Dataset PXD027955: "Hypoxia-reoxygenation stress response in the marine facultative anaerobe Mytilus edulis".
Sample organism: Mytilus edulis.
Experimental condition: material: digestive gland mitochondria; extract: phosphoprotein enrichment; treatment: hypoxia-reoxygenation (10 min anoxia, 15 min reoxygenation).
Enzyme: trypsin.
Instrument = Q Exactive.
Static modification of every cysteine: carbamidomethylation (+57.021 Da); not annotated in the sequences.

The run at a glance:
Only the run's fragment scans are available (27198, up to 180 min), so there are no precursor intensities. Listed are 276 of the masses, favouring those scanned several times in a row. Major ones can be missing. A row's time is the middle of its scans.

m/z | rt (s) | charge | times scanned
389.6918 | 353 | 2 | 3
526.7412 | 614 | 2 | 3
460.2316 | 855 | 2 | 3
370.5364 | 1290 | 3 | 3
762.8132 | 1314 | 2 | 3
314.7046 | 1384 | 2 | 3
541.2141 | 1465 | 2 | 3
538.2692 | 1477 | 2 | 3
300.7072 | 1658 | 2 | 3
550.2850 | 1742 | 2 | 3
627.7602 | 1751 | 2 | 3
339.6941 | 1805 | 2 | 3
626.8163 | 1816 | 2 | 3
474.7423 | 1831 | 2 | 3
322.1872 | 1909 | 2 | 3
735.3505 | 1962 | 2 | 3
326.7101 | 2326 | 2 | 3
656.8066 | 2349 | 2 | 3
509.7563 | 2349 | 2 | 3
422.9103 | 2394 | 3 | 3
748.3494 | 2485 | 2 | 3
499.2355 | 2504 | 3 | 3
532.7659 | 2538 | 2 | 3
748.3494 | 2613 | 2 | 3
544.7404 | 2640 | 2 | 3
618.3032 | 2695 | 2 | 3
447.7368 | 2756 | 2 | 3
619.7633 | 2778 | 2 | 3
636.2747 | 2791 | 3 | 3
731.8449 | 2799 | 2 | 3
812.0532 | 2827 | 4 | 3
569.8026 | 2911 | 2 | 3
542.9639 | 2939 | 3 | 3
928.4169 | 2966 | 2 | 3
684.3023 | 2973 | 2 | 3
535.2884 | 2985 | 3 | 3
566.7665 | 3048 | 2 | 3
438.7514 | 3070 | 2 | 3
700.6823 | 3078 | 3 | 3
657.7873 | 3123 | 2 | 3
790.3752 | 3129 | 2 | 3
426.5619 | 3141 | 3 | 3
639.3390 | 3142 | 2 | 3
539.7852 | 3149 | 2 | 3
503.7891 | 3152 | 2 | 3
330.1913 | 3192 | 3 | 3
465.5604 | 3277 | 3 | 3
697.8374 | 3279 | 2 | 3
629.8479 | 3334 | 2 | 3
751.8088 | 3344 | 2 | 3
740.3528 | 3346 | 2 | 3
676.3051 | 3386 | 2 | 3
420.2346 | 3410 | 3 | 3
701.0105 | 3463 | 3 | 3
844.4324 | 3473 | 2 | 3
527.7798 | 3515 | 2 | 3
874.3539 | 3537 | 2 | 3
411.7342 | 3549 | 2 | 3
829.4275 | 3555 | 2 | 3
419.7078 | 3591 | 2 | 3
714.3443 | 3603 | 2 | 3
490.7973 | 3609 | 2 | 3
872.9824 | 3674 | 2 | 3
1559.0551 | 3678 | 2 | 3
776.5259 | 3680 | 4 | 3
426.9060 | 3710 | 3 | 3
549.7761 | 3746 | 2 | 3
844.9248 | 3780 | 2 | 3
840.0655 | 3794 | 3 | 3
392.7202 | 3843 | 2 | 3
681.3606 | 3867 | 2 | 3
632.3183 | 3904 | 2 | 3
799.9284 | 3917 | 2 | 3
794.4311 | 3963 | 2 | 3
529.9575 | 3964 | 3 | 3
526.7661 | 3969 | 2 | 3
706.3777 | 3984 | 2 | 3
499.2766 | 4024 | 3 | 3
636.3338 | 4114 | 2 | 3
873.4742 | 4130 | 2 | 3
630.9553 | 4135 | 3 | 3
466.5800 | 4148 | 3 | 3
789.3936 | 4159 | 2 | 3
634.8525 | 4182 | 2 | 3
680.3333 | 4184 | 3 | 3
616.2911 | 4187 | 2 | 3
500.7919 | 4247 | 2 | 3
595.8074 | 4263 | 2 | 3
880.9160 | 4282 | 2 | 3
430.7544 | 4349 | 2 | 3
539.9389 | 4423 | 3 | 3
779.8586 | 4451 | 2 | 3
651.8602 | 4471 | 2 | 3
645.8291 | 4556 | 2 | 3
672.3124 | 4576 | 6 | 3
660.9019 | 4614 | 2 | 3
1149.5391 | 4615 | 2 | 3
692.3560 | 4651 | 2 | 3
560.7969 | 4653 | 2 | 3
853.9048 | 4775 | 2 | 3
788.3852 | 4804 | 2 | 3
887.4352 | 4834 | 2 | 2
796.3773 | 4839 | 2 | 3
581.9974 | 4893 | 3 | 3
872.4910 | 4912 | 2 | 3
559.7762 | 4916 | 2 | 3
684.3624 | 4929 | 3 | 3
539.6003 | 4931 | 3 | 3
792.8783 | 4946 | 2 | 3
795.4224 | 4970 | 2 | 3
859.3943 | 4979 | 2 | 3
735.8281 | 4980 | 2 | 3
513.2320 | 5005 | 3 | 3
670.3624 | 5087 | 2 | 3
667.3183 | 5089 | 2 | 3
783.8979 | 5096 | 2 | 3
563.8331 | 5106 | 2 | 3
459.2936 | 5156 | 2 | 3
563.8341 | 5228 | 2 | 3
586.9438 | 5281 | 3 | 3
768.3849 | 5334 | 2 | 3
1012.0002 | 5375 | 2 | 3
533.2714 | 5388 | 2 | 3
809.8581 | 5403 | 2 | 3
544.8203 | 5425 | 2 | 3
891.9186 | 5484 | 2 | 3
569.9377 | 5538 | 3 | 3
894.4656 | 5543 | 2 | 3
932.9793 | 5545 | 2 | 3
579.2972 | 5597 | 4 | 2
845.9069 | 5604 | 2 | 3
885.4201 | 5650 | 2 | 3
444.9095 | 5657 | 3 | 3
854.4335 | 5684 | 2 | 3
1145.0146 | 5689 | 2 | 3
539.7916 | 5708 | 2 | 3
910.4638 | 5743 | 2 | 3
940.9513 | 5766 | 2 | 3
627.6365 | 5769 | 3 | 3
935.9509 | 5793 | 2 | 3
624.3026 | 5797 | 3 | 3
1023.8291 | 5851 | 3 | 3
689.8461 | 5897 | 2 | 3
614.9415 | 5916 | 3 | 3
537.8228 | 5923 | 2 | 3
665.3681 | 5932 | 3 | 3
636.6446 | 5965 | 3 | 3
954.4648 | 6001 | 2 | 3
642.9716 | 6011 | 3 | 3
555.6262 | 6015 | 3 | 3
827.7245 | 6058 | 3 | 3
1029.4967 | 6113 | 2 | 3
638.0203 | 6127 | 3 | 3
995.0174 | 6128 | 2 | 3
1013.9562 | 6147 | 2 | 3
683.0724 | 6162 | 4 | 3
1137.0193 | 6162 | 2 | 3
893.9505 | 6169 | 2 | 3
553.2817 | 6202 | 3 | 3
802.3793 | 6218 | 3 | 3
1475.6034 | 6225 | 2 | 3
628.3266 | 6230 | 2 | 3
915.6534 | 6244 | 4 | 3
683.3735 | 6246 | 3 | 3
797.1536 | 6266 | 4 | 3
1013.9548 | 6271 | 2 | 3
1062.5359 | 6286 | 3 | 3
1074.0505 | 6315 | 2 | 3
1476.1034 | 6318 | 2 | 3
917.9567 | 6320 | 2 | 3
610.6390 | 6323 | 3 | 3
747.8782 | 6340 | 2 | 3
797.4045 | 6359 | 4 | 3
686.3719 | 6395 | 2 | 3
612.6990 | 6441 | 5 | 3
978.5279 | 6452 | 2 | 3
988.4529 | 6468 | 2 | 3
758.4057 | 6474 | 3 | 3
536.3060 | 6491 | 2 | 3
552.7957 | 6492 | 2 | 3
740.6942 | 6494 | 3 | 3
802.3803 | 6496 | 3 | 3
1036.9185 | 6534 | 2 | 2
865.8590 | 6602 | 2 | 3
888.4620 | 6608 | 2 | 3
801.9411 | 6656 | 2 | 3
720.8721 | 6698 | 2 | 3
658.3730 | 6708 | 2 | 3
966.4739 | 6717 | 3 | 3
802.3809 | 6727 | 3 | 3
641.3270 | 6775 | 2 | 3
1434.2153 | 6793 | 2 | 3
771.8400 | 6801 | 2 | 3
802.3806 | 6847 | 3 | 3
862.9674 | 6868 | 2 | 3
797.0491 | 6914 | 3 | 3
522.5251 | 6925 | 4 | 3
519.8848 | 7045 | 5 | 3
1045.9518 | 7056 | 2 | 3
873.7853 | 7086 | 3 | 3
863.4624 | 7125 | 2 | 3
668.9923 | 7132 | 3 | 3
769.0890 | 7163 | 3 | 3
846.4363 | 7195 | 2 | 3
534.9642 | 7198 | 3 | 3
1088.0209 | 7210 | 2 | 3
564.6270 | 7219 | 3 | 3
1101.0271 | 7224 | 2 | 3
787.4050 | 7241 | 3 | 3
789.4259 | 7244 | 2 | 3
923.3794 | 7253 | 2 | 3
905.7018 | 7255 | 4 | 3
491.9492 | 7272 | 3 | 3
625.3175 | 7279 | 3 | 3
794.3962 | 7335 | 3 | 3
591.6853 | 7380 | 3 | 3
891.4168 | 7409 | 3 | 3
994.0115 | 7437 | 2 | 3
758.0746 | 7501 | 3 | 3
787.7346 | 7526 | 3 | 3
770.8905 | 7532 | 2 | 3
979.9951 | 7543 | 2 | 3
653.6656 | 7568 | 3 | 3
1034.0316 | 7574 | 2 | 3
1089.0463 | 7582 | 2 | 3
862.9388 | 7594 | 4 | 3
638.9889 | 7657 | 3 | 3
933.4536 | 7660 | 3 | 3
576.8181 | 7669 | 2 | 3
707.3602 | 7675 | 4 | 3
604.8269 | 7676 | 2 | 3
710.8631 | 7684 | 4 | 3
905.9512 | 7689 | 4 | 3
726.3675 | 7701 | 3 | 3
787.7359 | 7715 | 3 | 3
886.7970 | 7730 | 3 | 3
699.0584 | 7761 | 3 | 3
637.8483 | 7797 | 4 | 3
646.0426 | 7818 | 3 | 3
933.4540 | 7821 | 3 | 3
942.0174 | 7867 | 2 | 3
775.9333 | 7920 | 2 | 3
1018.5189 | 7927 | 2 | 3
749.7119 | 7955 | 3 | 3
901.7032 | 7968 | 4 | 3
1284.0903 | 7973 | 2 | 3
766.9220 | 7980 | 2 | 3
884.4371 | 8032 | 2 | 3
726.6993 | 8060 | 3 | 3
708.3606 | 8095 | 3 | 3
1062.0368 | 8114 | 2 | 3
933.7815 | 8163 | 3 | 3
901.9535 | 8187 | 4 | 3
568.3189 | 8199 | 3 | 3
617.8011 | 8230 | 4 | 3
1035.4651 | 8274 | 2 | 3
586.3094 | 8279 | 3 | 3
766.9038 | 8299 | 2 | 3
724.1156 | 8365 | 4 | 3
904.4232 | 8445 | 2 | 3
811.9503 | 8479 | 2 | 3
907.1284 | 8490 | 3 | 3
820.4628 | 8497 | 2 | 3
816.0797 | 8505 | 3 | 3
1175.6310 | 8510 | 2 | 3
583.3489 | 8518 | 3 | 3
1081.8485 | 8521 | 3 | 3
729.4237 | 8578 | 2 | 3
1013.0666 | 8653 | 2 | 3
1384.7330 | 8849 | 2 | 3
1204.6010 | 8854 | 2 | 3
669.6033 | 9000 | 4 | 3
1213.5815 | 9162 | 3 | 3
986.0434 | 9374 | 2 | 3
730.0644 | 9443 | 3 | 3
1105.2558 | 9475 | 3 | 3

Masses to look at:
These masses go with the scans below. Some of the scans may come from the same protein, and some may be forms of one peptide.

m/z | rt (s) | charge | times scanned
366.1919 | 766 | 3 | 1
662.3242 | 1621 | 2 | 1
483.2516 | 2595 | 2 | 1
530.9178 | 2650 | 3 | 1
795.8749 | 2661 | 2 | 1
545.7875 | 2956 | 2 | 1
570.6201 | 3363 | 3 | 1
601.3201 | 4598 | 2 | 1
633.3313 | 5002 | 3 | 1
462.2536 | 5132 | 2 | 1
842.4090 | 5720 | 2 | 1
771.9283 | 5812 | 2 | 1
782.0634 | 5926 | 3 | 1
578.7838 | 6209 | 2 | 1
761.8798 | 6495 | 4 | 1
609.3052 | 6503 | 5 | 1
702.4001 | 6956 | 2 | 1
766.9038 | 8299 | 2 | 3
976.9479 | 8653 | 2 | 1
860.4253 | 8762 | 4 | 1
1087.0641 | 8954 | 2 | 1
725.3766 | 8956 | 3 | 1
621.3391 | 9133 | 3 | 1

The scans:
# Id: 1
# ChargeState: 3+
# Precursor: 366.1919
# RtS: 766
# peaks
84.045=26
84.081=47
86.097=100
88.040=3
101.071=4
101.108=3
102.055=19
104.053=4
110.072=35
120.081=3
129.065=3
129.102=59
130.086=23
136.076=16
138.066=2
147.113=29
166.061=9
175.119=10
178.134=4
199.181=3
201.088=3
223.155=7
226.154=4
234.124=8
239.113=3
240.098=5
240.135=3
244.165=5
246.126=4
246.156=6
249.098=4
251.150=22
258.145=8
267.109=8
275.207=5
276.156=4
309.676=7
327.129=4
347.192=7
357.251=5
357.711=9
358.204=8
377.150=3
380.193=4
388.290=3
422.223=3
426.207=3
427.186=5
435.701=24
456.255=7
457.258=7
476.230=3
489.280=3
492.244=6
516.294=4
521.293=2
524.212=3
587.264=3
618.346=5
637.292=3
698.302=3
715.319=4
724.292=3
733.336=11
Putative peptide: ILHEQEAEK
Match confidence: 0.99
Fragment matches:
84.045  E-H2O immonium
84.081  K-NH3 immonium
86.097  L/I immonium
101.071  Q immonium
101.108  K immonium
102.055  E immonium
110.072  H immonium
129.102  y1-H2O+
130.086  y1-NH3+
147.113  y1+
199.181  a2+
201.088  int. EA
223.155  int. LH-CO
239.113  int. HE-CO
249.098  int. HE-H2O
251.150  int. LH
258.145  y2-H2O+
267.109  int. HE
276.156  y2+
347.192  y3+
380.193  int. LHE
427.186  y7-NH3++
435.701  y7++
476.230  y4+
492.244  y8++
524.212  int. HEQE
587.264  y5-NH3+
715.319  y6-H2O+
733.336  y6+

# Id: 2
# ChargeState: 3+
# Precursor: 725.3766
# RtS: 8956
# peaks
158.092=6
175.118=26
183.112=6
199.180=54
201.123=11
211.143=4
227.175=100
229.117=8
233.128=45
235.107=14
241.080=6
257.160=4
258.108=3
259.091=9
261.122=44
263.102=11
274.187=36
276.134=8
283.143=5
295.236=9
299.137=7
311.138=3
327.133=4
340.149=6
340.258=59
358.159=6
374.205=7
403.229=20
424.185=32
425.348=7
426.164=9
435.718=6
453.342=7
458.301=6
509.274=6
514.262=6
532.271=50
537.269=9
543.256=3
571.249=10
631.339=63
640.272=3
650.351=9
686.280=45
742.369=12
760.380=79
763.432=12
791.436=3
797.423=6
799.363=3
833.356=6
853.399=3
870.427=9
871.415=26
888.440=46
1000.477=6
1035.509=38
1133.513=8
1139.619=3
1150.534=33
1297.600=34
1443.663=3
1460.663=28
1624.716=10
Putative peptide: ILLLPYYFDFQEVEEVR as its M+1 isotope
Match confidence: 0.99
Fragment matches:
158.092  y1-NH3+
175.118  y1+
199.180  a2+
201.123  int. EV-CO
211.143  int. LP
227.175  b2+
229.117  int. EV
233.128  int. PY-CO
235.107  int. FD-CO
241.080  int. EE-H2O
257.160  y2-NH3+
258.108  int. QE
259.091  int. EE
261.122  int. PY
263.102  int. FD
274.187  y2+
276.134  int. FQ
283.143  int. YF-CO
299.137  int. YY-CO
311.138  int. YF
327.133  int. YY
340.149  int. EVE-H2O
340.258  b3+
358.159  int. EVE
374.205  int. LPY
403.229  y3+
424.185  int. PYY
425.348  a4+
426.164  int. YFD
435.718  y7-H2O++
453.342  b4+
514.262  y4-H2O+
532.271  y4+
537.269  int. LPYY
631.339  y5+
686.280  int. PYYFD
742.369  y6-H2O+
760.380  y6+
870.427  y7-H2O+
871.415  y7-NH3+
888.440  y7+
1035.509  y8+
1133.513  y9-NH3+
1150.534  y9+
1297.600  y10+
1460.663  y11+

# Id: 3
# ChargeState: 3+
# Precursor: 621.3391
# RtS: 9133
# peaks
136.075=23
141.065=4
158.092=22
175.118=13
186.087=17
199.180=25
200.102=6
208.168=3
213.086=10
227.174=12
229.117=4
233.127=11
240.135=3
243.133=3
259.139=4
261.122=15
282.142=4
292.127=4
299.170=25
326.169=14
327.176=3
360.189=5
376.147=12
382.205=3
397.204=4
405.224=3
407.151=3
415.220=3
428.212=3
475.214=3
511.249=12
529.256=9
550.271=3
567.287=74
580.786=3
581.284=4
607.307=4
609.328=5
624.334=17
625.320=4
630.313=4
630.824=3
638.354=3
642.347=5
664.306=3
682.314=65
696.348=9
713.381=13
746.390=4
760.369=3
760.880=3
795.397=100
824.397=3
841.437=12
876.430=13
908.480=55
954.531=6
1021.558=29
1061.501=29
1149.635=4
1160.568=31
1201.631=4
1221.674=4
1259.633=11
Putative peptide: NAIETLAQLLLDYQTR
Match confidence: 0.99
Fragment matches:
136.075  Y immonium
158.092  a2+
175.118  y1+
186.087  b2+
200.102  int. AQ
229.117  int. LD
243.133  int. IE
259.139  y2-NH3+
282.142  b3-NH3+
292.127  int. YQ
299.170  b3+
415.220  int. AIET
428.212  b4+
511.249  b5-H2O+
529.256  b5+
567.287  y4+
624.334  b6-H2O+
625.320  b6-NH3+
642.347  b6+
664.306  y5-H2O+
682.314  y5+
696.348  b7-NH3+
713.381  b7+
795.397  y6+
841.437  b8+
908.480  y7+
954.531  b9+
1021.558  y8+
Likely co-fragmented peptide: ILDPYVVGEEHYTVAR [z=3] - b2+ 227.174, y6+ 746.390, y9+ 1061.501, y10+ 1160.568, y11+ 1259.633

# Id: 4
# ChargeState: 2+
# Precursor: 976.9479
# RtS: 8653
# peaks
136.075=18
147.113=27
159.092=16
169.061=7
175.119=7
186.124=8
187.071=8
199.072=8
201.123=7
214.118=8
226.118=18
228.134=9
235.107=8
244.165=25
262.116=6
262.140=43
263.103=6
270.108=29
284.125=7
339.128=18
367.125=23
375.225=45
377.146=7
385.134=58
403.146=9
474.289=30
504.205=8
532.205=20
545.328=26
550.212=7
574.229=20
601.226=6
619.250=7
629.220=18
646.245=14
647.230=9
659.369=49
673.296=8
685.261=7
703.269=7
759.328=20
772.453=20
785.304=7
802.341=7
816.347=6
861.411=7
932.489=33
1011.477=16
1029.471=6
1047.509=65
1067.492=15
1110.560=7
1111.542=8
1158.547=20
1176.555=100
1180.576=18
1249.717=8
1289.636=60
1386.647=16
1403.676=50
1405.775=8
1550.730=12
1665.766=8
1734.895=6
Putative peptide: EGTDFNLEDCINAVIDK
Match confidence: 0.99
Fragment matches:
147.113  y1+
169.061  b2-H2O+
187.071  b2+
228.134  int. NL
235.107  int. DF-CO
262.116  int. FN
262.140  y2+
263.103  int. DF
270.108  b3-H2O+
375.225  y3+
377.146  int. DFN
385.134  b4-H2O+
403.146  b4+
474.289  y4+
532.205  b5-H2O+
545.328  y5+
550.212  b5+
646.245  b6-H2O+
647.230  b6-NH3+
659.369  y6+
759.328  b7-H2O+
772.453  y7+
932.489  y8+
1047.509  y9+
1158.547  y10-H2O+
1176.555  y10+
1289.636  y11+
1386.647  y12-NH3+
1403.676  y12+
1550.730  y13+
1665.766  y14+

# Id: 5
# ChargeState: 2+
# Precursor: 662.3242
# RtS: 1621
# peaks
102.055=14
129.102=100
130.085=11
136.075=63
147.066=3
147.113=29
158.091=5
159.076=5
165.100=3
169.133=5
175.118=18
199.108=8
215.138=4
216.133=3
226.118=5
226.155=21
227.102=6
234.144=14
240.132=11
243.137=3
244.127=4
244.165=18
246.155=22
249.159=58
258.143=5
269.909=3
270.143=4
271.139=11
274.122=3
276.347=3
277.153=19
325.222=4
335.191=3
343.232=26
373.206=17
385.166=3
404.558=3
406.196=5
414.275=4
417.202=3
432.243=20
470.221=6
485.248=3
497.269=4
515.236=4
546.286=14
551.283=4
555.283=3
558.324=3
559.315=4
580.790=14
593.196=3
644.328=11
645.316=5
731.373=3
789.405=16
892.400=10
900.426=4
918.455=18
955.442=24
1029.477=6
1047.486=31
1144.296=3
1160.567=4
Putative peptide: YLEEKDNPTSK
Match confidence: 0.99
Fragment matches:
102.055  E immonium
129.102  y1-H2O+
130.085  y1-NH3+
136.075  Y immonium
147.113  y1+
199.108  int. PT
216.133  y2-H2O+
234.144  y2+
240.132  int. EK-H2O
244.127  int. KD
249.159  a2+
258.143  int. EK
277.153  b2+
335.191  y3+
406.196  b3+
432.243  y4+
515.236  y9-H2O++
546.286  y5+
580.790  y10++
645.316  b5-H2O+
789.405  y7+
892.400  b7+
900.426  y8-H2O+
918.455  y8+
1029.477  y9-H2O+
1047.486  y9+
1160.567  y10+

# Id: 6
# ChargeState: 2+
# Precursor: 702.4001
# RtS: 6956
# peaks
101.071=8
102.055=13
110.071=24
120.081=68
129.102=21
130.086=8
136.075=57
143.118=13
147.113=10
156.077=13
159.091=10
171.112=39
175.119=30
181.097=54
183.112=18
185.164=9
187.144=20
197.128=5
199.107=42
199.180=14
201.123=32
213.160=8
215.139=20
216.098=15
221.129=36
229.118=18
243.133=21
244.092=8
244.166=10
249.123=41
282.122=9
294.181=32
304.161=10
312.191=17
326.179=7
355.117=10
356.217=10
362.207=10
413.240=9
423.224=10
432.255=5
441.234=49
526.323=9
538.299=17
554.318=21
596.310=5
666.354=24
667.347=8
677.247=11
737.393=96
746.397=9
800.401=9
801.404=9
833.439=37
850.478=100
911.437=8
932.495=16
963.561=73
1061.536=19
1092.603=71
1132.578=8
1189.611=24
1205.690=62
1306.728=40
Putative peptide: PTLELIAQSLYR
Match confidence: 0.99
Fragment matches:
101.071  Q immonium
102.055  E immonium
136.075  Y immonium
171.112  a2+
175.119  y1+
181.097  b2-H2O+
183.112  int. SL-H2O
187.144  int. TL-CO
197.128  int. TL-H2O
199.107  b2+
201.123  int. SL
215.139  int. TL
216.098  int. QS
243.133  int. LE
294.181  b3-H2O+
312.191  b3+
356.217  int. LEL
413.240  a4+
423.224  b4-H2O+
441.234  b4+
526.323  a5+
538.299  y4+
554.318  b5+
666.354  y5+
737.393  y6+
850.478  y7+
963.561  y8+
1092.603  y9+
1205.690  y10+
1306.728  y11+

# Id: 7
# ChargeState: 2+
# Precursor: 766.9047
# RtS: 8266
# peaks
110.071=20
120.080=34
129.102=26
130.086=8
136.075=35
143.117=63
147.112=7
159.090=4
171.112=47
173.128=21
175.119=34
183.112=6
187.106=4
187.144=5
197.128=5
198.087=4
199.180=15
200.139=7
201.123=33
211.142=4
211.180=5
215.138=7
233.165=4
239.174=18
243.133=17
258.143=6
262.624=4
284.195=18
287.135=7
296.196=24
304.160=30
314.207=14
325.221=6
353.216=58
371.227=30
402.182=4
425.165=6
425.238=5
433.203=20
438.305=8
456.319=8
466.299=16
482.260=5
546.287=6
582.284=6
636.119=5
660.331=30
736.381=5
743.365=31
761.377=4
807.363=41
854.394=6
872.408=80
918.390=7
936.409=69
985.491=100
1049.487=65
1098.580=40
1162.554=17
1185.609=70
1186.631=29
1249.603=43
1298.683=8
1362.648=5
Putative peptide: GILSLLEM[Oxidation]NLEER
Match confidence: 0.99
Fragment matches:
143.117  a2+
171.112  b2+
173.128  int. LS-CO
175.119  y1+
183.112  int. LS-H2O
201.123  int. LS
215.138  int. LE-CO
243.133  int. LE
284.195  b3+
287.135  y2-NH3+
296.196  int. ILS-H2O
304.160  y2+
314.207  int. ILS
353.216  b4-H2O+
371.227  b4+
433.203  y3+
466.299  b5-H2O+
546.287  y4+
660.331  y5+
743.365  y6-CH4SO+
807.363  y6+
872.408  y7-CH4SO+
918.390  y7-H2O+
936.409  y7+
985.491  y8-CH4SO+
1049.487  y8+
1098.580  y9-CH4SO+
1185.609  y10-CH4SO+
1249.603  y10+
1298.683  y11-CH4SO+

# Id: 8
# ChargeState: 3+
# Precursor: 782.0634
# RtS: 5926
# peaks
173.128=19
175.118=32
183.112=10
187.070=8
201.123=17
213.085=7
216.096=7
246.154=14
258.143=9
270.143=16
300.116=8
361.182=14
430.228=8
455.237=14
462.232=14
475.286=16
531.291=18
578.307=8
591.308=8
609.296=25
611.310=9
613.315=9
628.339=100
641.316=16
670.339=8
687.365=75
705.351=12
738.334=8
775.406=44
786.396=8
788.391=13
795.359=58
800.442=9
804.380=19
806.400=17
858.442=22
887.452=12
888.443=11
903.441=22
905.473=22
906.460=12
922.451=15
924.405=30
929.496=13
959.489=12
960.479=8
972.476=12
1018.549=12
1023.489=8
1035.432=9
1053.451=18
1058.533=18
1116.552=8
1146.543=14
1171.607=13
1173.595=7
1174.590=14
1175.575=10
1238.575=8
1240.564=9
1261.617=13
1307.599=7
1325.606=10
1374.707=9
Putative peptide: LSSINDEASKQLEEIPDSLQK
Match confidence: 0.90
Fragment matches:
173.128  a2+
183.112  b2-H2O+
201.123  b2+
258.143  y2-NH3+
270.143  b3-H2O+
300.116  int. PDS
475.286  y4+
670.339  y6-NH3+
687.365  y6+
800.442  y7+
906.460  y16-H2O++
929.496  y8+
972.476  y17++
1058.533  y9+
1171.607  y10+
Likely co-fragmented peptide: KDLYANTVLSGGTTM[Oxidation]FPGIADR [z=3] - y1+ 175.118, y3+ 361.182, y5+ 531.291, b5+ 591.308, y6+ 628.339, b6+ 705.351, y7+ 775.406, b7+ 806.400, b8+ 905.473, b9+ 1018.549, y9+ 1023.489, y12+ 1238.575, y13+ 1325.606

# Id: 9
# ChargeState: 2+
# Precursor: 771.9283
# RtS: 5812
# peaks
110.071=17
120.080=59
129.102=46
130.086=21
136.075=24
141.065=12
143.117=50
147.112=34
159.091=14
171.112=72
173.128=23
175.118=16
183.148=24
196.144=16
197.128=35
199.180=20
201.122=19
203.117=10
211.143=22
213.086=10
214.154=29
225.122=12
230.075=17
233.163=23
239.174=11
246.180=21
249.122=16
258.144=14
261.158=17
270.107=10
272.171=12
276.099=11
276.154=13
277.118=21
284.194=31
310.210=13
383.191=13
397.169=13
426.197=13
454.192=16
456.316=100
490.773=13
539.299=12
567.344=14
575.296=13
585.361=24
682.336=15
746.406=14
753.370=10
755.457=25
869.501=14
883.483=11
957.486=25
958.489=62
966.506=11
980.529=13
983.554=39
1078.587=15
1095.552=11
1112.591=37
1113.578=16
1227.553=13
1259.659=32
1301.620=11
Putative peptide: AVIFENNGIEPLVK
Match confidence: 0.99
Fragment matches:
120.080  F immonium
129.102  y1-H2O+
130.086  y1-NH3+
143.117  a2+
147.112  y1+
171.112  b2+
183.148  int. PL-CO
211.143  int. PL
233.163  int. IF-CO
246.180  y2+
249.122  int. FE-CO
261.158  int. IF
277.118  int. FE
284.194  b3+
310.210  int. PLV
456.316  y4+
567.344  y5-H2O+
585.361  y5+
755.457  y7+
869.501  y8+
958.489  b9+
983.554  y9+
1095.552  y10-NH3+
1112.591  y10+
1259.659  y11+

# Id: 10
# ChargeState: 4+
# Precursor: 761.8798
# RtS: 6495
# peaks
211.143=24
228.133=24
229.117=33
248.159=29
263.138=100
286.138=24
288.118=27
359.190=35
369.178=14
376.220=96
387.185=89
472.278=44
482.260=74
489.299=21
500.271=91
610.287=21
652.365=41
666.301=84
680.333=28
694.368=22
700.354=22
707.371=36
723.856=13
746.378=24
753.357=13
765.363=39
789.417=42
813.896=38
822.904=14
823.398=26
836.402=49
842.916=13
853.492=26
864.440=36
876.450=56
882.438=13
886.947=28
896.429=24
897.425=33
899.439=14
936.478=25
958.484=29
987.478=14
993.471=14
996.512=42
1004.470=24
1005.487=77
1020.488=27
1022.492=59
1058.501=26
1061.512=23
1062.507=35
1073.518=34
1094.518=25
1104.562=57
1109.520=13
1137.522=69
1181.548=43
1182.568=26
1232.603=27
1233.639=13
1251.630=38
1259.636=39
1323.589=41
Putative peptide: NLKENFFHSEISPTFFVESHYIGATK as its M+2 isotope
Match confidence: 0.99
Fragment matches:
228.133  b2+
248.159  y2+
286.138  int. SPT
359.190  y4-NH3+
376.220  y4+
472.278  y5-NH3+
489.299  y5+
652.365  y6+
680.333  b11++
723.856  b12++
746.378  b6+
789.417  y7+
813.896  b14-H2O++
822.904  b14++
876.450  y8+
896.429  b15++
987.478  y9-H2O+
1005.487  y9+
1104.562  y10+
1233.639  y11-H2O+
1251.630  y11+

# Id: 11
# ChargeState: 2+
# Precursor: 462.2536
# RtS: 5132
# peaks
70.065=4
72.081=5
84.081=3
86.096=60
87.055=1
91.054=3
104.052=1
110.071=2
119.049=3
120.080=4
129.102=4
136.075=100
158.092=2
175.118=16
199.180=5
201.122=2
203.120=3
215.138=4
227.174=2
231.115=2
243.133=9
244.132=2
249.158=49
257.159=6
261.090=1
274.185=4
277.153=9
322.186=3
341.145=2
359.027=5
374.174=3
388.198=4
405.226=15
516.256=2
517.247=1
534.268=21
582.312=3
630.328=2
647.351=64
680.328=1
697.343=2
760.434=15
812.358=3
Putative peptide: YLLEMVR
Match confidence: 0.99
Fragment matches:
72.081  V immonium
86.096  L/I immonium
104.052  M immonium
136.075  Y immonium
158.092  y1-NH3+
175.118  y1+
199.180  int. LL-CO
203.120  int. MV-CO
215.138  int. LE-CO
227.174  int. LL
231.115  int. MV
243.133  int. LE
249.158  a2+
257.159  y2-NH3+
261.090  int. EM
274.185  y2+
277.153  b2+
374.174  int. LEM
388.198  y3-NH3+
405.226  y3+
516.256  y4-H2O+
534.268  y4+
630.328  y5-NH3+
647.351  y5+
760.434  y6+

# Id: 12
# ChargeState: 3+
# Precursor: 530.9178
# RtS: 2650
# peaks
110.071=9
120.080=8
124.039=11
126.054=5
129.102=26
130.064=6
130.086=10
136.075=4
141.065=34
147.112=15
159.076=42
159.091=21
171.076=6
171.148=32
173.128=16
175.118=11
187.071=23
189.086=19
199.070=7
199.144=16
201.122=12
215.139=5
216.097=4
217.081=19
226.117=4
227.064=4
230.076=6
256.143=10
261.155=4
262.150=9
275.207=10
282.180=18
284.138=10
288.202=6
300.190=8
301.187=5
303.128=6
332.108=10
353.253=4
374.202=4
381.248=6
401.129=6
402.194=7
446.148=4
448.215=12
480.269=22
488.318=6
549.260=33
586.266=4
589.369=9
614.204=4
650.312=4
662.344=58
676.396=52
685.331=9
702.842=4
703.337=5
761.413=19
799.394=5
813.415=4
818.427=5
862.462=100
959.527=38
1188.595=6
Putative peptide: GESEDNPWSTNVKK
Match confidence: 0.99
Fragment matches:
129.102  y1-H2O+
130.086  y1-NH3+
147.112  y1+
159.076  a2+
159.091  W immonium
171.076  int. ST-H2O
187.071  b2+
189.086  int. ST
199.070  int. ES-H2O
216.097  int. TN
217.081  int. ES
230.076  int. DN
256.143  int. PW-CO
275.207  y2+
284.138  int. PW
303.128  int. STN
332.108  int. SED
402.194  int. STNV
446.148  int. SEDN
480.269  y8++
488.318  y4+
589.369  y5+
614.204  b6-H2O+
650.312  y11-H2O++
676.396  y6+
685.331  int. PWSTNV
702.842  y12++
703.337  y12++ isotope
959.527  y8+
1188.595  y10+

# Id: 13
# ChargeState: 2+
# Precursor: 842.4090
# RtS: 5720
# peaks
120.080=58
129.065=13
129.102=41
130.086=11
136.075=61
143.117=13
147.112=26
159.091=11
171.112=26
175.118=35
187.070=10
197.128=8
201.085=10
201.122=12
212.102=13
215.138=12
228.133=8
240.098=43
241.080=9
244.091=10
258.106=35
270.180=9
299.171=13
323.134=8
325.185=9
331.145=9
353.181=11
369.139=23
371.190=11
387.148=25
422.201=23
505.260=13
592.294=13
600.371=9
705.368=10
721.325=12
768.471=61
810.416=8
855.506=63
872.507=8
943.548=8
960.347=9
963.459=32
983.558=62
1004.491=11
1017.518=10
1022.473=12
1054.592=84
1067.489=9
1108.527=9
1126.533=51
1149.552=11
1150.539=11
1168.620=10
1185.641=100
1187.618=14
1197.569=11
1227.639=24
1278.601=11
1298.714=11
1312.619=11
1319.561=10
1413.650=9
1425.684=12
Putative peptide: EQLSVYEELSGTEAK as its M+1 isotope
Match confidence: 0.99
Fragment matches:
129.102  y1-H2O+
130.086  y1-NH3+
136.075  Y immonium
147.112  y1+
201.122  y2-NH3+
240.098  b2-H2O+
241.080  b2-NH3+
258.106  b2+
353.181  b3-H2O+
371.190  b3+
505.260  y5+
592.294  y6+
705.368  y7+
963.459  y9+
1126.533  y10+
1312.619  y12+
1425.684  y13+

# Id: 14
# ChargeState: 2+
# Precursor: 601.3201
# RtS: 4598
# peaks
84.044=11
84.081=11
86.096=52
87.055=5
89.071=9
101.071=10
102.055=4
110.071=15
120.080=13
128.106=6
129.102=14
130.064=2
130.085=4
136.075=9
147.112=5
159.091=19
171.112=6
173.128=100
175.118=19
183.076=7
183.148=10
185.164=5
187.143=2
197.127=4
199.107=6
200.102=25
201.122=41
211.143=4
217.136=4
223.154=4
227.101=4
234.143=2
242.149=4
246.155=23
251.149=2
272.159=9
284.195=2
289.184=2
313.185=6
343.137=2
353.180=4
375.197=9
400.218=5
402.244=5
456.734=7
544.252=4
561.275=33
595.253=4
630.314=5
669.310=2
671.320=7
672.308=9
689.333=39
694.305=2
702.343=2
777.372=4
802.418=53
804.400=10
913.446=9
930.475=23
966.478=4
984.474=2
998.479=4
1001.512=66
Putative peptide: SIAQLQWEAR
Match confidence: 0.99
Fragment matches:
84.044  E-H2O immonium
86.096  L/I immonium
101.071  Q immonium
102.055  E immonium
159.091  W immonium
173.128  a2+
175.118  y1+
200.102  int. AQ
201.122  b2+
242.149  int. QL
246.155  y2+
272.159  b3+
313.185  int. IAQ
375.197  y3+
400.218  b4+
456.734  y7-H2O++
544.252  y4-NH3+
561.275  y4+
671.320  y5-H2O+
672.308  y5-NH3+
689.333  y5+
802.418  y6+
913.446  y7-NH3+
930.475  y7+
1001.512  y8+

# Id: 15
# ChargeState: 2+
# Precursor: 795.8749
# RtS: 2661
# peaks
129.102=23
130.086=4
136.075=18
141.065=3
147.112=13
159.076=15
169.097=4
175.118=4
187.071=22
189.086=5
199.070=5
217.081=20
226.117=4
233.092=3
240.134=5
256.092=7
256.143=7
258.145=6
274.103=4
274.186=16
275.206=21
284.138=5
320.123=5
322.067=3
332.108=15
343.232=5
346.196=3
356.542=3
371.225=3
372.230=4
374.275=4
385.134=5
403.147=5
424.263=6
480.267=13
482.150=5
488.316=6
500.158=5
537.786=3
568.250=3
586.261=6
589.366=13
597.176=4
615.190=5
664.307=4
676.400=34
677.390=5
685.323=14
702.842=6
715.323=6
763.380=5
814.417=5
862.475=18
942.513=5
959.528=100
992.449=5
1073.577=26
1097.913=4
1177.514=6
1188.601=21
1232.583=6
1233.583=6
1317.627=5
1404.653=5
The same neutral mass as scan 12, in a different charge state and at about the same time. The peaks in common include scan 12's y2+, y4+, y5+, y6+, y8+, y8++, y10+ and y12++.
Putative peptide: GESEDNPWSTNVKK
Match confidence: 0.99
Fragment matches:
129.102  y1-H2O+
130.086  y1-NH3+
147.112  y1+
159.076  a2+
187.071  b2+
189.086  int. ST
199.070  int. ES-H2O
217.081  int. ES
256.092  b3-H2O+
256.143  int. PW-CO
274.103  b3+
275.206  y2+
284.138  int. PW
332.108  int. SED
374.275  y3+
385.134  b4-H2O+
403.147  b4+
480.267  y8++
488.316  y4+
500.158  b5-H2O+
586.261  int. PWSTN
589.366  y5+
615.190  b6-NH3+
676.400  y6+
702.842  y12++
862.475  y7+
942.513  y8-NH3+
959.528  y8+
1073.577  y9+
1188.601  y10+
1317.627  y11+
1404.653  y12+

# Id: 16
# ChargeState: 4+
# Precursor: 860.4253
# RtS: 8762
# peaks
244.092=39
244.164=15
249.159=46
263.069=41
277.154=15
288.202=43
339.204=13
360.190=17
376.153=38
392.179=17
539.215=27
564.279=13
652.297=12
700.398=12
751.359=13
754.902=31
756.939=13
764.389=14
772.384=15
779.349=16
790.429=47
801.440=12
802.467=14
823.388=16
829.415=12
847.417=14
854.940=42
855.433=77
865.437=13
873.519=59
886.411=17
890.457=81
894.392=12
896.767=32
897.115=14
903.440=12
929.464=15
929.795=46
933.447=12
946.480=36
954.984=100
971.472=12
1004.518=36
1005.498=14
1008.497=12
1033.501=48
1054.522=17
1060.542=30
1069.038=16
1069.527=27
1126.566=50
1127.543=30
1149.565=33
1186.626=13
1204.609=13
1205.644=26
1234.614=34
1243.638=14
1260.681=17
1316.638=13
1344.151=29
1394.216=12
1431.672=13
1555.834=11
Putative peptide: YLDM[Oxidation]IVGYSKDEVEAEATSVTFTLADEIRR as its M+1 isotope
Match confidence: 0.90
Fragment matches:
249.159  a2+
263.069  int. DM[Oxidation]
277.154  b2+
376.153  int. LDM[Oxidation]
392.179  b3+
539.215  b4+
652.297  b5+
751.359  b6+
754.902  y13++
790.429  y14++
854.940  y15++
890.457  y16++
929.464  y25+++
929.795  y25+++ isotope
946.480  y17-NH3++
954.984  y17++
1004.518  y18++
1054.522  y28+++
1060.542  y19-NH3++
1069.038  y19++
1126.566  y20++
1204.609  y10-NH3+
1344.151  y24++

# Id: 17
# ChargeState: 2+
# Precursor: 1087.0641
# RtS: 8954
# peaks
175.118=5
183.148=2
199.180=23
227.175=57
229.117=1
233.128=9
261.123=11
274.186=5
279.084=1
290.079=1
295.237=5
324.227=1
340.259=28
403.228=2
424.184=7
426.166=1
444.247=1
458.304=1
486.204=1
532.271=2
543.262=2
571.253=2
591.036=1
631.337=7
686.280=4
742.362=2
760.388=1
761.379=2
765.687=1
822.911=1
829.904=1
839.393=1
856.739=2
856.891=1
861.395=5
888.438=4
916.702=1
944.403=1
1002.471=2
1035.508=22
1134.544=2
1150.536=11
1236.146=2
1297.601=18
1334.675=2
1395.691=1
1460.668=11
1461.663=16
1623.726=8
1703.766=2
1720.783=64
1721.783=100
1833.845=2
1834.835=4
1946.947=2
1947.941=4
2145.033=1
Putative peptide: ILLLPYYFDFQEVEEVR
Match confidence: 0.99
Fragment matches:
175.118  y1+
199.180  a2+
227.175  b2+
229.117  int. EV
233.128  int. PY-CO
261.123  int. PY
274.186  y2+
324.227  int. LLP
340.259  b3+
403.228  y3+
424.184  int. PYY
426.166  int. YFD
532.271  y4+
571.253  int. PYYF
631.337  y5+
686.280  int. PYYFD
760.388  y6+
888.438  y7+
1035.508  y8+
1150.536  y9+
1297.601  y10+
1460.668  y11+
1461.663  y11+ isotope
1623.726  y12+
1703.766  y13-NH3+
1720.783  y13+
1721.783  y13+ isotope
1946.947  y15+
1947.941  y15+ isotope

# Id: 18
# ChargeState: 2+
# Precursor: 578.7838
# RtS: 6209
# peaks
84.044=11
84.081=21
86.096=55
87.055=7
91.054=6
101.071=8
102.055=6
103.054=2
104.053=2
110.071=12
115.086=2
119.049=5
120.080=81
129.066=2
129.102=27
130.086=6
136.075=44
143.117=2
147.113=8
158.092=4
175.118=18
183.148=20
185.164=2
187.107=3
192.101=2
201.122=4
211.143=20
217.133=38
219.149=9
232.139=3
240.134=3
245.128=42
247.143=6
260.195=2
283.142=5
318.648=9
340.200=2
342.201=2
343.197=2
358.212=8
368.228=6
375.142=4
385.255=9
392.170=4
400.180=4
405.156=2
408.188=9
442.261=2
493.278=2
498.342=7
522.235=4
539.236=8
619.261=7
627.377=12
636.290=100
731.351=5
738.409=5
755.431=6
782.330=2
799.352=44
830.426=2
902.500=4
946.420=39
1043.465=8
Putative peptide: LPFYPFCGR
Match confidence: 0.99
Fragment matches:
86.096  L/I immonium
120.080  F immonium
136.075  Y immonium
158.092  y1-NH3+
175.118  y1+
183.148  a2+
211.143  b2+
217.133  int. PF-CO
232.139  y2+
245.128  int. PF
318.648  y5++
340.200  b3-H2O+
358.212  b3+
375.142  y3-NH3+
392.170  y3+
400.180  y6++
405.156  int. PFC
408.188  int. PFY
522.235  y8++
539.236  y4+
619.261  y5-NH3+
636.290  y5+
782.330  y6-NH3+
799.352  y6+
946.420  y7+
1043.465  y8+

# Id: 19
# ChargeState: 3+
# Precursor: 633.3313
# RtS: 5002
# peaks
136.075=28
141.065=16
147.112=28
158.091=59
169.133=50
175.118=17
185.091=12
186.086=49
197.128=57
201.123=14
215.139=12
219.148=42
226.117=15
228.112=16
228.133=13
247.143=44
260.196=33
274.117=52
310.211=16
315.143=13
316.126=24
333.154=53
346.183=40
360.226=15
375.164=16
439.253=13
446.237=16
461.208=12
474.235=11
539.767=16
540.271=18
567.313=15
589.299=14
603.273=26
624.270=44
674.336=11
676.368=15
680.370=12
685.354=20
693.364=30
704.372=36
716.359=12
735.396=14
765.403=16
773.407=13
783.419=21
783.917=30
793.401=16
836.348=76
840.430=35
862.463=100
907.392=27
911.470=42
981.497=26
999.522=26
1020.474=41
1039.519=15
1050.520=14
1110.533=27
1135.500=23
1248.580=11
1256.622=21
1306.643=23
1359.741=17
Putative peptide: NAFPVIEQHPYNVEIK
Match confidence: 0.99
Fragment matches:
136.075  Y immonium
147.112  y1+
158.091  a2+
186.086  b2+
260.196  y2+
310.211  int. PVI
315.143  b3-H2O+
316.126  b3-NH3+
333.154  b3+
375.164  int. PYN
439.253  int. PVIE
474.235  int. PYNV
567.313  int. PVIEQ
603.273  int. PYNVE
685.354  y11++
704.372  int. PVIEQH
716.359  int. PYNVEI
783.419  y13++
783.917  y13++ isotope
862.463  y7+
999.522  y8+
1256.622  y10+

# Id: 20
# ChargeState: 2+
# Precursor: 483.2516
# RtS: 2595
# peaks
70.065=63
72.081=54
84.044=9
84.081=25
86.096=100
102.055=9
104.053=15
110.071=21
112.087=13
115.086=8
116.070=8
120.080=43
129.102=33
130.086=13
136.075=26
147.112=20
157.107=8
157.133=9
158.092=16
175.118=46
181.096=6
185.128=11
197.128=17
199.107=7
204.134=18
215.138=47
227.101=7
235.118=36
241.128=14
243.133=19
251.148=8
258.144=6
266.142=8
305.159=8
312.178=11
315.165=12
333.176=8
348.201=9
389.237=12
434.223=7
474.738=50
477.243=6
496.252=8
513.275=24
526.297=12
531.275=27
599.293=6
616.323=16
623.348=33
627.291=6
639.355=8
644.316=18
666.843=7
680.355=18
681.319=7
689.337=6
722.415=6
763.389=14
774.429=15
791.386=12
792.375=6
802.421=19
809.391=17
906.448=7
Putative peptide: RELNMFR
Match confidence: 0.99
Fragment matches:
84.044  E-H2O immonium
86.096  L/I immonium
102.055  E immonium
104.053  M immonium
112.087  R-NH3 immonium
120.080  F immonium
157.107  y1-H2O+
158.092  y1-NH3+
175.118  y1+
305.159  y2-NH3+
474.738  parent-NH3++
496.252  b4-NH3+
513.275  b4+
616.323  a5+
627.291  b5-NH3+
644.316  b5+
680.355  y5+
763.389  a6+
791.386  b6+
792.375  y6-NH3+
809.391  y6+
Likely co-fragmented peptide: LSNRPAYLPTEGK [z=3] - y1+ 147.112, y2+ 204.134, b3+ 315.165, y3+ 333.176, y4+ 434.223, y5+ 531.275, b6+ 639.355, b7+ 802.421

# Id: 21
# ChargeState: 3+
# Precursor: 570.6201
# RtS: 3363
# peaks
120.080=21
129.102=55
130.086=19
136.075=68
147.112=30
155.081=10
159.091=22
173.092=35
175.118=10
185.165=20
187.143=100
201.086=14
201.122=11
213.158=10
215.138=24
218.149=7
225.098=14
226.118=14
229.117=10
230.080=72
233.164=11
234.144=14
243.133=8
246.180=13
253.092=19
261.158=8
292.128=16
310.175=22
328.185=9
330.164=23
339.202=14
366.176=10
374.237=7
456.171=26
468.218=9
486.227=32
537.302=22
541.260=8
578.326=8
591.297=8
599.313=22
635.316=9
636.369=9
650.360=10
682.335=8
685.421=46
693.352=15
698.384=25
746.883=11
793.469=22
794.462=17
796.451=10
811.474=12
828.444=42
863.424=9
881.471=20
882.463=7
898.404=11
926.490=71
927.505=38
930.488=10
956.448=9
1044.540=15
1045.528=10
Putative peptide: AEQISHYSSAVYQVK
Match confidence: 0.99
Fragment matches:
129.102  y1-H2O+
130.086  y1-NH3+
136.075  Y immonium
147.112  y1+
173.092  a2+
201.086  b2+
246.180  y2+
310.175  y5-NH3++
374.237  y3+
537.302  y4+
591.297  y10++
636.369  y5+
881.471  y8+
898.404  b8-H2O+
1044.540  y9+

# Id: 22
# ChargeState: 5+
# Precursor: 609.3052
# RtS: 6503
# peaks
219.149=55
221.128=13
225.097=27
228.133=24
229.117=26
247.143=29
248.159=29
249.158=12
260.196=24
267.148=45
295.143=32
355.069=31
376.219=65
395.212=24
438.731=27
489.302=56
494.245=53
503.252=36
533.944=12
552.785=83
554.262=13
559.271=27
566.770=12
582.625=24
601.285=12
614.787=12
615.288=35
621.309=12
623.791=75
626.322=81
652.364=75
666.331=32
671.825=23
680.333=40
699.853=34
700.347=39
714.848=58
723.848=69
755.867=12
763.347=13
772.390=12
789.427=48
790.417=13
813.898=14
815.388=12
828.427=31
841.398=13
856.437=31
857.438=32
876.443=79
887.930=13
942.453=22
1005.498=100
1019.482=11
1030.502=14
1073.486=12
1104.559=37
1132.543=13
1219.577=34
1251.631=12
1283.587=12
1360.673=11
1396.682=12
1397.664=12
Putative peptide: NLKENFFHSEISPTFFVESHYIGATK
Match confidence: 0.99
Fragment matches:
219.149  int. FV-CO
225.097  int. HS
228.133  b2+
229.117  int. VE
247.143  int. FV
248.159  y2+
267.148  int. FF-CO
295.143  int. FF
376.219  y4+
395.212  y7++
438.731  y8++
489.302  y5+
494.245  y9-H2O++
503.252  y9++
552.785  y10++
559.271  b9++
614.787  b10-H2O++
615.288  b10-NH3++
623.791  b10++
626.322  y11++
652.364  y6+
671.825  b11-NH3++
680.333  b11++
699.853  y12++
714.848  b12-H2O++
723.848  b12++
772.390  b13++
789.427  y7+
813.898  b14-H2O++
815.388  y21+++
876.443  y8+
887.930  b15-NH3++
1005.498  y9+
1030.502  b8+
1104.559  y10+
1251.631  y11+

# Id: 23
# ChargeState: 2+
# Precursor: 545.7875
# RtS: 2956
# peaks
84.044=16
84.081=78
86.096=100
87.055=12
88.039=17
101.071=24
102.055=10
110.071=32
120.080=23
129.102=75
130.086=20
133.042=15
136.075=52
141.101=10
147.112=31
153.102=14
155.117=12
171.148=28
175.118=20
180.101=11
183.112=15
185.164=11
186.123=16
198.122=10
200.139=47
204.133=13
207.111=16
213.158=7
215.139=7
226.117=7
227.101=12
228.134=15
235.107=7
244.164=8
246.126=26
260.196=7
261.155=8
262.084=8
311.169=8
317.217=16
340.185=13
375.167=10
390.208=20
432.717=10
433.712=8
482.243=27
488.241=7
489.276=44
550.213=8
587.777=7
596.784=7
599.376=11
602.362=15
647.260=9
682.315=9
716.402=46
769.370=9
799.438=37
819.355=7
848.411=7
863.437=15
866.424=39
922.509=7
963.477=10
Putative peptide: NLM[Oxidation]NIVQSR
Match confidence: 0.99
Fragment matches:
84.044  Q-NH3 immonium
86.096  L/I immonium
87.055  a1+
101.071  Q immonium
175.118  y1+
200.139  a2+
228.134  b2+
311.169  b3-CH4SO+
375.167  b3+
390.208  y3+
489.276  y4+
602.362  y5+
716.402  y6+
799.438  y7-CH4SO+
863.437  y7+

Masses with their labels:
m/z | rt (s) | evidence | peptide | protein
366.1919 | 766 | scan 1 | ILHEQEAEK | Armadillo repeat-containing protein 3 (A0A8S3UNT4)
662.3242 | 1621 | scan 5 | YLEEKDNPTSK | Vitellogenin (A0A8S3QDI8)
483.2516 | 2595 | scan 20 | RELNMFR | Vitellogenin (A0A8S3QDI8)
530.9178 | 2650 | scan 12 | GESEDNPWSTNVKK | a variant or close relative of Vitellogenin (A0A8S3QDI8)
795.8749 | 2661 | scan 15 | GESEDNPWSTNVKK | a variant or close relative of Vitellogenin (A0A8S3QDI8)
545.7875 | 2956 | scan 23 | NLM[Oxidation]NIVQSR | Uncharacterized protein (A0A8S3RGU2)
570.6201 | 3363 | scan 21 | AEQISHYSSAVYQVK | Vitellogenin (A0A8S3QDI8)
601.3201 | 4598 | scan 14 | SIAQLQWEAR | Vitellogenin (A0A8S3QDI8)
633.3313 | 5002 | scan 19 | NAFPVIEQHPYNVEIK | Vitellogenin (A0A8S3QDI8)
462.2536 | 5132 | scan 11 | YLLEMVR | Vitellogenin (A0A8S3QDI8)
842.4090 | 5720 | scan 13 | EQLSVYEELSGTEAK as its M+1 isotope | Vitellogenin (A0A8S3QDI8)
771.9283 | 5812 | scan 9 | AVIFENNGIEPLVK | Armadillo repeat-containing protein 3 (A0A8S3UNT4)
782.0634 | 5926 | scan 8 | LSSINDEASKQLEEIPDSLQK | Vitellogenin (A0A8S3QDI8)
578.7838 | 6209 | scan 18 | LPFYPFCGR | Vitellogenin (A0A8S3QDI8)
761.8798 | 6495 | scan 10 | NLKENFFHSEISPTFFVESHYIGATK as its M+2 isotope | Vitellogenin (A0A8S3QDI8)
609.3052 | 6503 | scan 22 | NLKENFFHSEISPTFFVESHYIGATK | Vitellogenin (A0A8S3QDI8)
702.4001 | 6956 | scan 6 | PTLELIAQSLYR | Vitellogenin (A0A8S3QDI8)
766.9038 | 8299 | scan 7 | GILSLLEM[Oxidation]NLEER | Vitellogenin (A0A8S3QDI8)
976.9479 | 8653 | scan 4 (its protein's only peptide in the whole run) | EGTDFNLEDCINAVIDK | Secreted protein (A0A8S3V7Z4) (rests on one peptide)
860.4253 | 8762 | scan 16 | YLDM[Oxidation]IVGYSKDEVEAEATSVTFTLADEIRR as its M+1 isotope | Vitellogenin (A0A8S3QDI8)
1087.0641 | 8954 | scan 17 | ILLLPYYFDFQEVEEVR | Vitellogenin (A0A8S3QDI8)
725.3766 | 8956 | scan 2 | ILLLPYYFDFQEVEEVR as its M+1 isotope | Vitellogenin (A0A8S3QDI8)
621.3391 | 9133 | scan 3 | NAIETLAQLLLDYQTR | Armadillo repeat-containing protein 3 (A0A8S3UNT4)

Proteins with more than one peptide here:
- Scans 1, 3 and 9: 3 peptides of Armadillo repeat-containing protein 3 (MEDL_57363, A0A8S3UNT4). These scans cover residues 163-176, 188-203 and 369-377 of its 930 residues.
- Scans 2, 5, 6, 7, 8, 10, 11, 12, 13, 14, 15, 16, 17, 18, 19, 20, 21 and 22: 15 peptides of Vitellogenin (MEDL_8662, A0A8S3QDI8) or of its close relatives.